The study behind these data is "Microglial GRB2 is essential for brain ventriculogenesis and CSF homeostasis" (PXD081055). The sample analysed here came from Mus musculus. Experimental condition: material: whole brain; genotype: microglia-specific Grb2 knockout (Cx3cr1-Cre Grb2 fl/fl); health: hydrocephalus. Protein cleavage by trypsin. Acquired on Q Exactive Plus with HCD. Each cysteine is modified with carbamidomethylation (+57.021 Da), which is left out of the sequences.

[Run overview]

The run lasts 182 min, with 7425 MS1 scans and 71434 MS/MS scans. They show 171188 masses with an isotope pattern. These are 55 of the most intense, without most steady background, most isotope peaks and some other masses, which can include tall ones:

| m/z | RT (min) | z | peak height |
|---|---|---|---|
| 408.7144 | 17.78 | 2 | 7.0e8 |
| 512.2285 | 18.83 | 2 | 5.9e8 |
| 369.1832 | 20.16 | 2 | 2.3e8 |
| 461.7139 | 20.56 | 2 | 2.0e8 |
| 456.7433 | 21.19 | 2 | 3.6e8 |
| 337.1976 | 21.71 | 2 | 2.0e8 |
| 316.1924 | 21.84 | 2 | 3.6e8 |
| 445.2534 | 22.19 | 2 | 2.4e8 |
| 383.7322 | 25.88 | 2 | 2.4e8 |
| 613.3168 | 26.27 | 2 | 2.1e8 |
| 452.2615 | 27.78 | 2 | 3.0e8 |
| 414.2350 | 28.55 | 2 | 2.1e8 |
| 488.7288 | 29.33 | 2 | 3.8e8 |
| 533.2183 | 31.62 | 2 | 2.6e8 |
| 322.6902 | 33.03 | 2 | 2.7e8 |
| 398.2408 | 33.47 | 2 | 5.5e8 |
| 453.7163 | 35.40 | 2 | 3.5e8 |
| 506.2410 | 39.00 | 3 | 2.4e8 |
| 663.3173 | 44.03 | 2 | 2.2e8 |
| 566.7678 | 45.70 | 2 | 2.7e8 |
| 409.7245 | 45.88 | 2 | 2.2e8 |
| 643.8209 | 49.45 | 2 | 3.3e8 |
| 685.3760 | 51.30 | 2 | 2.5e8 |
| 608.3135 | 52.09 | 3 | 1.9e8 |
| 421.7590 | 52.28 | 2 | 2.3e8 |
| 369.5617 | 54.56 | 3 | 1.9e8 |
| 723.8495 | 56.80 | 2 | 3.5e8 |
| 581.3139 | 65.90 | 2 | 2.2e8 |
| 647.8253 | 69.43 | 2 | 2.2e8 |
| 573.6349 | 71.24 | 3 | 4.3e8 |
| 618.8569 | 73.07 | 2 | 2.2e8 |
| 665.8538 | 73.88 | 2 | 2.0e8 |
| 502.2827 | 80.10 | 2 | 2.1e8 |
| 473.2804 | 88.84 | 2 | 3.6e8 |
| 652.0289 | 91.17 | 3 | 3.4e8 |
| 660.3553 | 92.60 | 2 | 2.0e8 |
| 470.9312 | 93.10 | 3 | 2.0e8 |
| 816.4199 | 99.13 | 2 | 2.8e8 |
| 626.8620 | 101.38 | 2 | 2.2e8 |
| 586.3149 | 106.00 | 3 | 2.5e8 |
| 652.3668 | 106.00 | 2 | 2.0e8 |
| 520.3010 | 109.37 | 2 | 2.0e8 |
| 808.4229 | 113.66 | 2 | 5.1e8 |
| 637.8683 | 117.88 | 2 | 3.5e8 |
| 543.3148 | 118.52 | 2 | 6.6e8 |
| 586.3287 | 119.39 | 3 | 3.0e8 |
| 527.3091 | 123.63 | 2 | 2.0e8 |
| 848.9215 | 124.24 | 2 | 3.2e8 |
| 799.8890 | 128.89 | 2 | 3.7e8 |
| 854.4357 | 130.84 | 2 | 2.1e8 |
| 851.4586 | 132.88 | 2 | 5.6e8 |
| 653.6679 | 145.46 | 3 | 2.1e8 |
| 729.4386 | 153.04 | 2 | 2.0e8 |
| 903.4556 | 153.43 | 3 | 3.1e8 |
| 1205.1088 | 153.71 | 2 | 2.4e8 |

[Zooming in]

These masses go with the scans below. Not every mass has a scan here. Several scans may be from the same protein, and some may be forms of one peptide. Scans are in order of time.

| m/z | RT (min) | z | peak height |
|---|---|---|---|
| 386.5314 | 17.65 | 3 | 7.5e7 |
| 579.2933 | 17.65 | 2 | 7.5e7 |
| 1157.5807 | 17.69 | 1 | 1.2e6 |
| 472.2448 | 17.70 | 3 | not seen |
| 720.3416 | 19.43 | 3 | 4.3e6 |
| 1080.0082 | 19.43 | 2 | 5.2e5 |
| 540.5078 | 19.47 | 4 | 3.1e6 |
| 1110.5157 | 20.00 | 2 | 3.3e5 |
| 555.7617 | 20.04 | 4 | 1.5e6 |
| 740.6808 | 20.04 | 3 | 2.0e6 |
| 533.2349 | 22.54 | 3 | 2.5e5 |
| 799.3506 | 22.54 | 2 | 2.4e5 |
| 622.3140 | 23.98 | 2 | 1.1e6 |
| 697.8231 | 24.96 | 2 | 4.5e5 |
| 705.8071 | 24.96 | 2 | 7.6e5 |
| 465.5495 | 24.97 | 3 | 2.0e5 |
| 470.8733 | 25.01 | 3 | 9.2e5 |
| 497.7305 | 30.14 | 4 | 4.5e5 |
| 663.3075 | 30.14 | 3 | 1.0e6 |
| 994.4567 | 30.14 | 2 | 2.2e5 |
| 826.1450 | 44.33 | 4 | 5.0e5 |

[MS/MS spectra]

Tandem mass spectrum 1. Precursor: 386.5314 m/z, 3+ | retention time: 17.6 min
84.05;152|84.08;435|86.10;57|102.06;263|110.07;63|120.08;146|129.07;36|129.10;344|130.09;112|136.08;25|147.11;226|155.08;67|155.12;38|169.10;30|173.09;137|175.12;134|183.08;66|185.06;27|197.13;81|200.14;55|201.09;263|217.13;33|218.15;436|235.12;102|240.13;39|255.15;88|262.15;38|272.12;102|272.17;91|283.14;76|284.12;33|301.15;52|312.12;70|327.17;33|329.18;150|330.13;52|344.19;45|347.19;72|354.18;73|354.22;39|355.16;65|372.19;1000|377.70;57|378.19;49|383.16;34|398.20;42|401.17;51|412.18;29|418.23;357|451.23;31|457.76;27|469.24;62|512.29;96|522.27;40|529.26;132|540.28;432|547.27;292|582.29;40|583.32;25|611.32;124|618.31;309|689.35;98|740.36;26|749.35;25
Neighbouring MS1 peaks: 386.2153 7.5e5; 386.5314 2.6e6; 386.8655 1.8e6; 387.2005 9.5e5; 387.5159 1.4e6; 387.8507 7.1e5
Fragment matches: 147.11 y1 | 218.15 y2 | 347.19 y3 | 418.23 y4 | 547.27 y5 | 618.31 y6 | 689.35 y7 | 301.15 b3 | 372.19 b4 | 469.24 b5 | 235.12 b5^2+ | 540.28 b6 | 611.32 b7 | 740.36 b8 | 129.10 y1-H2O | 130.09 y1-NH3 | 200.14 y2-H2O | 329.18 y3-H2O | 529.26 y5-H2O | 169.10 b2-NH3 | 283.14 b3-H2O | 284.12 b3-NH3 | 354.18 b4-H2O | 355.16 b4-NH3 | 451.23 b5-H2O | 522.27 b6-H2O | 344.19 a4 | 512.29 a6 | 583.32 a7 | 173.09 int(AE-CO) | 183.08 int(AE-H2O) | 201.09 int(AE) | 240.13 int(APA) | 272.12 int(AAE) | 312.12 int(EAE-H2O) | 330.13 int(EAE) | 401.17 int(AEAE) | 84.05 imm(E-H2O) | 84.08 imm(K-NH3) | 102.06 imm(E)
ID: KGDAPAAEAEAK, firm, 99%
Protein: Neuromodulin (Gap43, P06837)

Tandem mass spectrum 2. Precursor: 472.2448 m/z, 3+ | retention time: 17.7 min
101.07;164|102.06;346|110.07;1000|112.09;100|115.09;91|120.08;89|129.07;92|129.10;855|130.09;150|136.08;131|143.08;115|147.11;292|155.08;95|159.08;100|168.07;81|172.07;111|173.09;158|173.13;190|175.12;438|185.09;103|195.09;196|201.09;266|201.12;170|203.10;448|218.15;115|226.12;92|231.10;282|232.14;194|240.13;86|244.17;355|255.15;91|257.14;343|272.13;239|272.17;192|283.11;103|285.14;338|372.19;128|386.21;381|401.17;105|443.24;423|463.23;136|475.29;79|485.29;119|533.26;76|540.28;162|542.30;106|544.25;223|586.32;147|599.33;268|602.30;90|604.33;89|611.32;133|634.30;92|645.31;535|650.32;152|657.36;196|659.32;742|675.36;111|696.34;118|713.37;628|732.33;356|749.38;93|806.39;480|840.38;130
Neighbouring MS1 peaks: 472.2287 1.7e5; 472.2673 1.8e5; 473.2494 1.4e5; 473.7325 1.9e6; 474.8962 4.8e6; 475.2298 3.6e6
Against scan 1, the neutral mass is about 257.14 Da heavier. Recurring here: that scan's b4, b6, b7 and y1. Moved by the same mass: that scan's y2 to 475.29 (y4 here), y3 to 604.33 (y5 here), y4 to 675.36 (y6 here).
Fragment matches: 147.11 y1 | 475.29 y4 | 604.33 y5 | 675.36 y6 | 372.19 b4 | 540.28 b6 | 611.32 b7 | 129.10 y1-H2O | 130.09 y1-NH3 | 586.32 y5-H2O | 657.36 y6-H2O | 226.12 b5-H2O^2+ | 102.06 imm(E)
ID: KGDAPAAEAEAKEK, good, 90%
Protein: Neuromodulin (Gap43, P06837)

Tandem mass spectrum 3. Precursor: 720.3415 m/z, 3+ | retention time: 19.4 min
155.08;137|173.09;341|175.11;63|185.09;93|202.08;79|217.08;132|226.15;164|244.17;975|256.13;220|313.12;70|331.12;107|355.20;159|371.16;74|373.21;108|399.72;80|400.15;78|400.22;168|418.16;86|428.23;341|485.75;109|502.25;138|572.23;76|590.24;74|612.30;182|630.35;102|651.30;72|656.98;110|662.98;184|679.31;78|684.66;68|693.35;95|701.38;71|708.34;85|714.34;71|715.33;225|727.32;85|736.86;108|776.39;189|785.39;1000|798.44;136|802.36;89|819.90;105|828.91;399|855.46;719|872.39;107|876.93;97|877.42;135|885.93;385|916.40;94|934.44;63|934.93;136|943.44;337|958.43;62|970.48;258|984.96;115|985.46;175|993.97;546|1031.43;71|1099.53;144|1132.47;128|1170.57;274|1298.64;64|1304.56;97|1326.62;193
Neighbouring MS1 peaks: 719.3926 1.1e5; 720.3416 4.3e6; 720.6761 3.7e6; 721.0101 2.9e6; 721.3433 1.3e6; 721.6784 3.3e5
Fragment matches: 244.17 y2 | 373.21 y3 | 502.25 y4 | 630.35 y5 | 701.38 y6 | 798.44 y7 | 399.72 y7^2+ | 855.46 y8 | 428.23 y8^2+ | 970.48 y9 | 485.75 y9^2+ | 1099.53 y10 | 1170.57 y11 | 693.35 y13^2+ | 736.86 y14^2+ | 785.39 y15^2+ | 828.91 y16^2+ | 885.93 y17^2+ | 943.44 y18^2+ | 993.97 y19^2+ | 662.98 y19^3+ | 173.09 b2 | 590.24 b6 | 1304.56 b13 | 958.43 b19^2+ | 226.15 y2-H2O | 355.20 y3-H2O | 776.39 y15-H2O^2+ | 819.90 y16-H2O^2+ | 876.93 y17-H2O^2+ | 877.42 y17-NH3^2+ | 934.44 y18-H2O^2+ | 934.93 y18-NH3^2+ | 984.96 y19-H2O^2+ | 985.46 y19-NH3^2+ | 155.08 b2-H2O | 256.13 b3-H2O | 371.16 b4-H2O | 572.23 b6-H2O | 714.34 prec-H2O^3+ | 185.09 int(SP) | 202.08 int(NS) | 217.08 int(TD) | 313.12 int(TDN-H2O) | 331.12 int(TDN) | 400.22 int(PSSK) | 418.16 int(TDNS)
ID: ATTDNSPSSKAEDGPAKEEPK, firm, 99%
Protein: Neuromodulin (Gap43, P06837)

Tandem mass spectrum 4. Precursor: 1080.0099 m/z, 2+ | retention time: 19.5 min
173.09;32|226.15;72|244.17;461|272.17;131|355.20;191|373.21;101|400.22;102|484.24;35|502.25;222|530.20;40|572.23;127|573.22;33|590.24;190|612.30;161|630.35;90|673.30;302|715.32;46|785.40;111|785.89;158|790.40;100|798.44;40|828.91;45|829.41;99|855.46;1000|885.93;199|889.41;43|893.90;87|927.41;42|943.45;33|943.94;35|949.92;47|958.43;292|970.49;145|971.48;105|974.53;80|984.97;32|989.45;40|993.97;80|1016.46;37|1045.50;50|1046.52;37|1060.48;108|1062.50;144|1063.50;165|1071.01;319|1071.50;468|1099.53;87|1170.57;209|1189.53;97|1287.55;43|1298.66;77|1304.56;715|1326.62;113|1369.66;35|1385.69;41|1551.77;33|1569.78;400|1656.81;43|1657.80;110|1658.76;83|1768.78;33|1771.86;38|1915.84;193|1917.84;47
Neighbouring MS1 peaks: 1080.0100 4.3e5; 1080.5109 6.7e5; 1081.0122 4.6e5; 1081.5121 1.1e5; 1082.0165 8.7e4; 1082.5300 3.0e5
Same neutral mass as scan 3, at another charge and at about the same time. Shared peaks include that scan's y8, y9, y10, y11, y15^2+, y16^2+, y17^2+ and y19^2+.
Fragment matches: 244.17 y2 | 373.21 y3 | 502.25 y4 | 630.35 y5 | 798.44 y7 | 855.46 y8 | 970.49 y9 | 1099.53 y10 | 1170.57 y11 | 1298.66 y12 | 1385.69 y13 | 1569.78 y15 | 785.40 y15^2+ | 1656.81 y16 | 828.91 y16^2+ | 885.93 y17^2+ | 993.97 y19^2+ | 173.09 b2 | 590.24 b6 | 989.45 b10 | 1060.48 b11 | 1189.53 b12 | 1304.56 b13 | 893.90 b18^2+ | 1915.84 b19 | 958.43 b19^2+ | 226.15 y2-H2O | 355.20 y3-H2O | 484.24 y4-H2O | 1551.77 y15-H2O | 984.97 y19-H2O^2+ | 572.23 b6-H2O | 573.22 b6-NH3 | 1768.78 b18-H2O | 949.92 b19-NH3^2+ | 1071.01 prec-H2O^2+ | 1071.50 prec-NH3^2+ | 400.22 int(PSSK) | 785.89 y15^2+ isotope
ID: ATTDNSPSSKAEDGPAKEEPK, firm, 99%
Protein: Neuromodulin (Gap43, P06837)

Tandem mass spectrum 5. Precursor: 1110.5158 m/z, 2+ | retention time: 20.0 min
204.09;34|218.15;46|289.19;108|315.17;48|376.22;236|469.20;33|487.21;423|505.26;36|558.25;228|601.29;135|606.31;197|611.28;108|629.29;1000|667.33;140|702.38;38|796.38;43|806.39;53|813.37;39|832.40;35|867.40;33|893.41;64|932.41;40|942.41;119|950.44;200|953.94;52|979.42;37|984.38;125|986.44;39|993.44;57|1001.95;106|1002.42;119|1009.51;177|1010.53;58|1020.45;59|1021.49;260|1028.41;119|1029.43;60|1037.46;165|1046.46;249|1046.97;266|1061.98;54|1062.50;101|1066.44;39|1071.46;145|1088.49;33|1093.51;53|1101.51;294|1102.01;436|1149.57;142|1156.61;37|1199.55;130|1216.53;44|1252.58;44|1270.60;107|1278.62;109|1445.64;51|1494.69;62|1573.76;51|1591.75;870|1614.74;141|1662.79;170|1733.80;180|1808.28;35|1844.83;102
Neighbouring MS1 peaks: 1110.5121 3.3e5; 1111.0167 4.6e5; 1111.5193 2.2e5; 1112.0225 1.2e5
Fragment matches: 218.15 y2 | 289.19 y3 | 376.22 y4 | 505.26 y5 | 606.31 y6 | 806.39 y8 | 893.41 y9 | 950.44 y10 | 1021.49 y11 | 1149.57 y12 | 1278.62 y13 | 1494.69 y15 | 1591.75 y16 | 796.38 y16^2+ | 1662.79 y17 | 1733.80 y18 | 867.40 y18^2+ | 1046.46 y22^2+ | 315.17 b3 | 487.21 b5 | 558.25 b6 | 629.29 b7 | 813.37 b9 | 942.41 b10 | 1071.46 b11 | 1199.55 b12 | 1270.60 b13 | 1614.74 b17 | 1844.83 b19 | 1001.95 b21^2+ | 1037.46 b22^2+ | 1573.76 y16-H2O | 469.20 b5-H2O | 611.28 b7-H2O | 1252.58 b13-H2O | 993.44 b21-NH3^2+ | 601.29 a7 | 1101.51 prec-H2O^2+ | 1102.01 prec-NH3^2+
ID: KGEGDAAPSEEKAGSAETESAAK, firm, 99%
Protein: Neuromodulin (Gap43, P06837)

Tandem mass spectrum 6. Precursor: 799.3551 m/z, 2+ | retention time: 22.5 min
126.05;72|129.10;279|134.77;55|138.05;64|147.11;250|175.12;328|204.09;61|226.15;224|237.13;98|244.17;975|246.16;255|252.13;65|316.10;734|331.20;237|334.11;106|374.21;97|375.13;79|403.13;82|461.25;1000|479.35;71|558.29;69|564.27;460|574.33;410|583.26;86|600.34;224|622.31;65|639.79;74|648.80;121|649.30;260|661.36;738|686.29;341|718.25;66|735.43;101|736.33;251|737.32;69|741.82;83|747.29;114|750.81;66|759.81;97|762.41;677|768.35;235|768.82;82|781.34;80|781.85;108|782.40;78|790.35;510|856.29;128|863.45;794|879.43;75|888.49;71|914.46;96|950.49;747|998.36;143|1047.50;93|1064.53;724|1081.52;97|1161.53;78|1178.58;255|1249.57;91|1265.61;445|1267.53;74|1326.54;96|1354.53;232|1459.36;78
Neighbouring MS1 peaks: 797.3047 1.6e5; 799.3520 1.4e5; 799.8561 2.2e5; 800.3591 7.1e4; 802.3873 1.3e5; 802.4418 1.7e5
Fragment matches: 147.11 y1 | 244.17 y2 | 331.20 y3 | 600.34 y6 | 879.43 y9 | 1081.52 y11 | 648.80 y14^2+ | 856.29 b9 | 998.36 b11 | 1267.53 b14 | 1354.53 b15 | 129.10 y1-H2O | 226.15 y2-H2O | 639.79 y14-H2O^2+ | 1326.54 a15 | 790.35 prec-H2O^2+
ID: EGDGSATTDAAPATSPK with a sodium ion in place of a proton (+21.982 Da) (unlocalised), good, 90%
Protein: Neuromodulin (Gap43, P06837)

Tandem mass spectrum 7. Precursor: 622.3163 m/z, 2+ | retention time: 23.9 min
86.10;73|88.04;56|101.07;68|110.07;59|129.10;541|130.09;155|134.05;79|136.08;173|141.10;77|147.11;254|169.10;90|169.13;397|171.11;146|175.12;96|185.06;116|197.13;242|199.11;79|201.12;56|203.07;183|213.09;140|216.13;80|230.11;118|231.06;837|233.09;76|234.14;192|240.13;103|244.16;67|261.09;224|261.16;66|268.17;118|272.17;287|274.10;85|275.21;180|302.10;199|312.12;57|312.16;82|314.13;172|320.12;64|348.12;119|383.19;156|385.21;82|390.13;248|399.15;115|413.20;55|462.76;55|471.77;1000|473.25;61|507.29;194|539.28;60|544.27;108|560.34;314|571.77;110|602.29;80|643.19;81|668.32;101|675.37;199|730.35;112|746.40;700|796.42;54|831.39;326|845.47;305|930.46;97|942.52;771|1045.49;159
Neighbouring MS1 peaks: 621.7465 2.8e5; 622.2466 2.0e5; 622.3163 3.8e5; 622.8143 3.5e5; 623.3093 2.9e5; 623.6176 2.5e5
Fragment matches: 147.11 y1 | 275.21 y2 | 560.34 y5 | 675.37 y6 | 746.40 y7 | 845.47 y8 | 942.52 y9 | 471.77 y9^2+ | 507.29 y10^2+ | 231.06 b2 | 302.10 b3 | 399.15 b4 | 129.10 y1-H2O | 130.09 y1-NH3 | 462.76 y9-H2O^2+ | 88.04 a1 | 203.07 a2 | 274.10 a3 | 141.10 int(AP-CO) | 169.10 int(AP) | 169.13 int(PV-CO) | 171.11 int(VA) | 197.13 int(PV) | 268.17 int(APV) | 383.19 int(DAPV) | 539.28 int(PVADGV)
ID: DDAPVADGVEKK, good, 90%
Protein: Neuromodulin (Gap43, P06837)

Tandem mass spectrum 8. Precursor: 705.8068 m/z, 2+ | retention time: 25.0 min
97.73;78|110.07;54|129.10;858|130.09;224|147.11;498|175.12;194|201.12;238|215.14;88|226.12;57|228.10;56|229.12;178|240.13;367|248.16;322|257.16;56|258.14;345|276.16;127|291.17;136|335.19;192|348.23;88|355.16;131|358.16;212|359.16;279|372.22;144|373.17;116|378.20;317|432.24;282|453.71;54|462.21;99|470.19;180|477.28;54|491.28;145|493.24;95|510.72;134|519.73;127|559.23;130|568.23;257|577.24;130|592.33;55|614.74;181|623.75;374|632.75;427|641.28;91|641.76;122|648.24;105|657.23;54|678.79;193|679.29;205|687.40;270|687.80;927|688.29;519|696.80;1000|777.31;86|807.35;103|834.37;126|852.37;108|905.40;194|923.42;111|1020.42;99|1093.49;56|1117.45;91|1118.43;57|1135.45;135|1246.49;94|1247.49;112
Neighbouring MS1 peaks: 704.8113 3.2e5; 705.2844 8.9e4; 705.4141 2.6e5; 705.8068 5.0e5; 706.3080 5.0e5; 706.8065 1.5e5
Fragment matches: 147.11 y1 | 276.16 y2 | 432.24 y4 | 852.37 y8 | 923.42 y9 | 462.21 y9^2+ | 519.73 y10^2+ | 577.24 y11^2+ | 641.28 y12^2+ | 258.14 b2 | 373.17 b3 | 1135.45 b11 | 568.23 b11^2+ | 632.75 b12^2+ | 129.10 y1-H2O | 130.09 y1-NH3 | 834.37 y8-H2O | 905.40 y9-H2O | 1020.42 y10-H2O | 510.72 y10-H2O^2+ | 240.13 b2-H2O | 355.16 b3-H2O | 470.19 b4-H2O | 1117.45 b11-H2O | 1118.43 b11-NH3 | 1246.49 b12-H2O | 623.75 b12-H2O^2+ | 696.80 prec-H2O^2+ | 201.12 int(VE-CO) | 229.12 int(VE) | 1247.49 b12-H2O isotope
ID: EKDDAPVADGVEK with a calcium ion in place of two protons (+37.947 Da) (unlocalised), good, 90%
Protein: Neuromodulin (Gap43, P06837)

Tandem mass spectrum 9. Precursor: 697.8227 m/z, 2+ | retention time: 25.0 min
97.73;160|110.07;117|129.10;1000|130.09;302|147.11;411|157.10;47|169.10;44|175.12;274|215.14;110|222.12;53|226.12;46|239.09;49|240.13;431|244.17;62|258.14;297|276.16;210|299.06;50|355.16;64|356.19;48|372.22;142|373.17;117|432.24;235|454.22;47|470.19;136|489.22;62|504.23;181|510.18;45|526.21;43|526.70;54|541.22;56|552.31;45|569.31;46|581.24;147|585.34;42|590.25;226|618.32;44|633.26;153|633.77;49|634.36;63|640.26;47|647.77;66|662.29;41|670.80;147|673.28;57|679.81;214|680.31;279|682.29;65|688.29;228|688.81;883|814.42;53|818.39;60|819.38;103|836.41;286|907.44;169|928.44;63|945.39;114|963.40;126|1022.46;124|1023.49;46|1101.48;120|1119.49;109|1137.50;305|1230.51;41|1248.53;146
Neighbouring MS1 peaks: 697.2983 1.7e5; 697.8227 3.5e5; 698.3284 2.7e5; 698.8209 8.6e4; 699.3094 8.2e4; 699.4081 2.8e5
Against scan 8, the neutral mass is about 15.97 Da lighter. Shared peaks include scan 8's b2, b3, y1, y2 and y4. Shifted by that mass, divided by the ion's charge: scan 8's b11 to 1119.49, y8 to 836.41, y9 to 907.44, y9^2+ to 454.22.
Fragment matches: 147.11 y1 | 276.16 y2 | 432.24 y4 | 836.41 y8 | 907.44 y9 | 454.22 y9^2+ | 1022.46 y10 | 1137.50 y11 | 258.14 b2 | 373.17 b3 | 963.40 b9 | 1119.49 b11 | 1248.53 b12 | 129.10 y1-H2O | 130.09 y1-NH3 | 818.39 y8-H2O | 819.38 y8-NH3 | 240.13 b2-H2O | 355.16 b3-H2O | 470.19 b4-H2O | 541.22 b5-H2O | 945.39 b9-H2O | 1101.48 b11-H2O | 1230.51 b12-H2O | 688.81 prec-H2O^2+ | 157.10 int(GV) | 169.10 int(AP)
ID: EKDDAPVADGVEK and a sodium ion in place of a proton (+21.982 Da), position not fixed by the fragments, good, 90%
Protein: Neuromodulin (Gap43, P06837)

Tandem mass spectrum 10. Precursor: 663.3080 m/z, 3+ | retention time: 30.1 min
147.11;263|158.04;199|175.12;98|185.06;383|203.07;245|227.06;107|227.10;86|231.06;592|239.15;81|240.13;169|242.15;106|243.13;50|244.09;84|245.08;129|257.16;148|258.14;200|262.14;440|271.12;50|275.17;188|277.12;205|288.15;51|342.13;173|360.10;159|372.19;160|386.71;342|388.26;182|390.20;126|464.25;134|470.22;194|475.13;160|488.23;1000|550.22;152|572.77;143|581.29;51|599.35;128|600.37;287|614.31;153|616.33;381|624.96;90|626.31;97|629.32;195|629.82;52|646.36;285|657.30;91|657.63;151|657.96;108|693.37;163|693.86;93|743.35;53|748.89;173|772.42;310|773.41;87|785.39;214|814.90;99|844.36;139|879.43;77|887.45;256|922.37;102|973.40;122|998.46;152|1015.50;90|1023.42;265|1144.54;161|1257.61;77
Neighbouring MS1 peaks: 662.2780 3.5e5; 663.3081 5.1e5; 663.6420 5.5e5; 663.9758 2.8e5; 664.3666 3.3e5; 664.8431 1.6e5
Fragment matches: 147.11 y1 | 262.14 y2 | 488.23 y4 | 616.33 y5 | 772.42 y7 | 386.71 y7^2+ | 887.45 y8 | 1015.50 y9 | 1144.54 y10 | 572.77 y10^2+ | 1257.61 y11 | 629.32 y11^2+ | 693.37 y12^2+ | 814.90 y14^2+ | 879.43 y15^2+ | 624.96 y16^3+ | 231.06 b2 | 360.10 b3 | 475.13 b4 | 844.36 b7 | 973.40 b8 | 470.22 y4-H2O | 998.46 y9-NH3 | 748.89 y13-NH3^2+ | 203.07 a2 | 657.30 prec-H2O^3+ | 657.63 prec-NH3^3+ | 227.06 int(DE-H2O) | 227.10 int(PE) | 243.13 int(IE) | 244.09 int(DQ) | 245.08 int(DE) | 257.16 int(QK) | 342.13 int(PED)
ID: N(deam)DEDQKIEQDGVKPEDK, firm, 98%
Protein: Neuromodulin (Gap43, P06837)

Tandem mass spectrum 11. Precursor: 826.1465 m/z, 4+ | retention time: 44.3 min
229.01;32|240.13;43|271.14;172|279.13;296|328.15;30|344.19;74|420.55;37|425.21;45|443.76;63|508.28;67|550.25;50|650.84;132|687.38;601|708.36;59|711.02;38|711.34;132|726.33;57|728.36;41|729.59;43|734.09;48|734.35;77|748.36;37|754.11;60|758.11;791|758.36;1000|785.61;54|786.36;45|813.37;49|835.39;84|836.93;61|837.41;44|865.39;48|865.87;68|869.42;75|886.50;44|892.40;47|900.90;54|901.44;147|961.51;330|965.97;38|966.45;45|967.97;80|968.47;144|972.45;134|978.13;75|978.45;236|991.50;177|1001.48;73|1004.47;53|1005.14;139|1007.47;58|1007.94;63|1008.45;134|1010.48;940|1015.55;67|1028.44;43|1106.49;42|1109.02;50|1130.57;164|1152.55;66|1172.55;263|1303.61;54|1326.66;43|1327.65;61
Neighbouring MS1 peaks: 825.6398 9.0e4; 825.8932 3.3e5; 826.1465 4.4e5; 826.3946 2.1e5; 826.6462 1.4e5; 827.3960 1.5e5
Fragment matches: 687.38 y6 | 344.19 y6^2+ | 886.50 y8 | 443.76 y8^2+ | 1015.55 y9 | 508.28 y9^2+ | 1130.57 y10 | 650.84 y12^2+ | 708.36 y13^2+ | 836.93 y15^2+ | 901.44 y16^2+ | 965.97 y17^2+ | 1001.48 y18^2+ | 1109.02 y20^2+ | 1152.55 y21^2+ | 835.39 y23^3+ | 978.13 y27^3+ | 1010.48 y28^3+ | 758.11 y28^4+ | 271.14 b3 | 978.45 b10-H2O | 328.15 int(PTE) | 758.36 y28^4+ isotope
ID: AAQPPTETAESSQAEEEKDAVDEAKPKESAR via the M+2 peak, firm, 99%
Protein: Neuromodulin (Gap43, P06837)

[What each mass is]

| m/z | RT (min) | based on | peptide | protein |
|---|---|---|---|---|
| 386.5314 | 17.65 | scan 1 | KGDAPAAEAEAK | Gap43 |
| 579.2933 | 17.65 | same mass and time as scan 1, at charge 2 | KGDAPAAEAEAK | Gap43 |
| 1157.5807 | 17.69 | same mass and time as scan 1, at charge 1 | KGDAPAAEAEAK | Gap43 |
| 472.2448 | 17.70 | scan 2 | KGDAPAAEAEAKEK | Gap43 |
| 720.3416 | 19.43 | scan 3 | ATTDNSPSSKAEDGPAKEEPK | Gap43 |
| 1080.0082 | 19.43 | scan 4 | ATTDNSPSSKAEDGPAKEEPK | Gap43 |
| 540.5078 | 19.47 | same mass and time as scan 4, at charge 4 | ATTDNSPSSKAEDGPAKEEPK | Gap43 |
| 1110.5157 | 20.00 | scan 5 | KGEGDAAPSEEKAGSAETESAAK | Gap43 |
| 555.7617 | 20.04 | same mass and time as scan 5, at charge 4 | KGEGDAAPSEEKAGSAETESAAK | Gap43 |
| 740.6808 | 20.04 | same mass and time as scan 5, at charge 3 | KGEGDAAPSEEKAGSAETESAAK | Gap43 |
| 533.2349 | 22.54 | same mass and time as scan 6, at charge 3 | EGDGSATTDAAPATSPK, carrying a sodium ion in place of a proton (+21.982 Da) at an undetermined site | Gap43 |
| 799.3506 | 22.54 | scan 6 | EGDGSATTDAAPATSPK and a sodium ion in place of a proton (+21.982 Da), position not fixed by the fragments | Gap43 |
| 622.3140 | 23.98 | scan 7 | DDAPVADGVEKK | Gap43 |
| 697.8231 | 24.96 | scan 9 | EKDDAPVADGVEK and a sodium ion in place of a proton (+21.982 Da), position not fixed by the fragments | Gap43 |
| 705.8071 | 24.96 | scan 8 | EKDDAPVADGVEK and a calcium ion in place of two protons (+37.947 Da), position not fixed by the fragments | Gap43 |
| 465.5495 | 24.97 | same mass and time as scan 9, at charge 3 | EKDDAPVADGVEK and a sodium ion in place of a proton (+21.982 Da), position not fixed by the fragments | Gap43 |
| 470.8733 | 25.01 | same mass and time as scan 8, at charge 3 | EKDDAPVADGVEK + a calcium ion in place of two protons (+37.947 Da) (site open) | Gap43 |
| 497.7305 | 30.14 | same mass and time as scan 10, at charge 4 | N(deam)DEDQKIEQDGVKPEDK | Gap43 |
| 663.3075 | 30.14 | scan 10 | N(deam)DEDQKIEQDGVKPEDK | Gap43 |
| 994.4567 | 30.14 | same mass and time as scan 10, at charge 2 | N(deam)DEDQKIEQDGVKPEDK | Gap43 |
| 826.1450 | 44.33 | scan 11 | AAQPPTETAESSQAEEEKDAVDEAKPKESAR via the M+2 peak | Gap43 |

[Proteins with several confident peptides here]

- Scans 1, 2, 3, 4, 5, 6, 7, 8, 9, 10 and 11: 9 peptides of Neuromodulin (Gap43, P06837). These scans cover residues 14-30, 56-98, 114-157 and 182-212 of its 227 residues.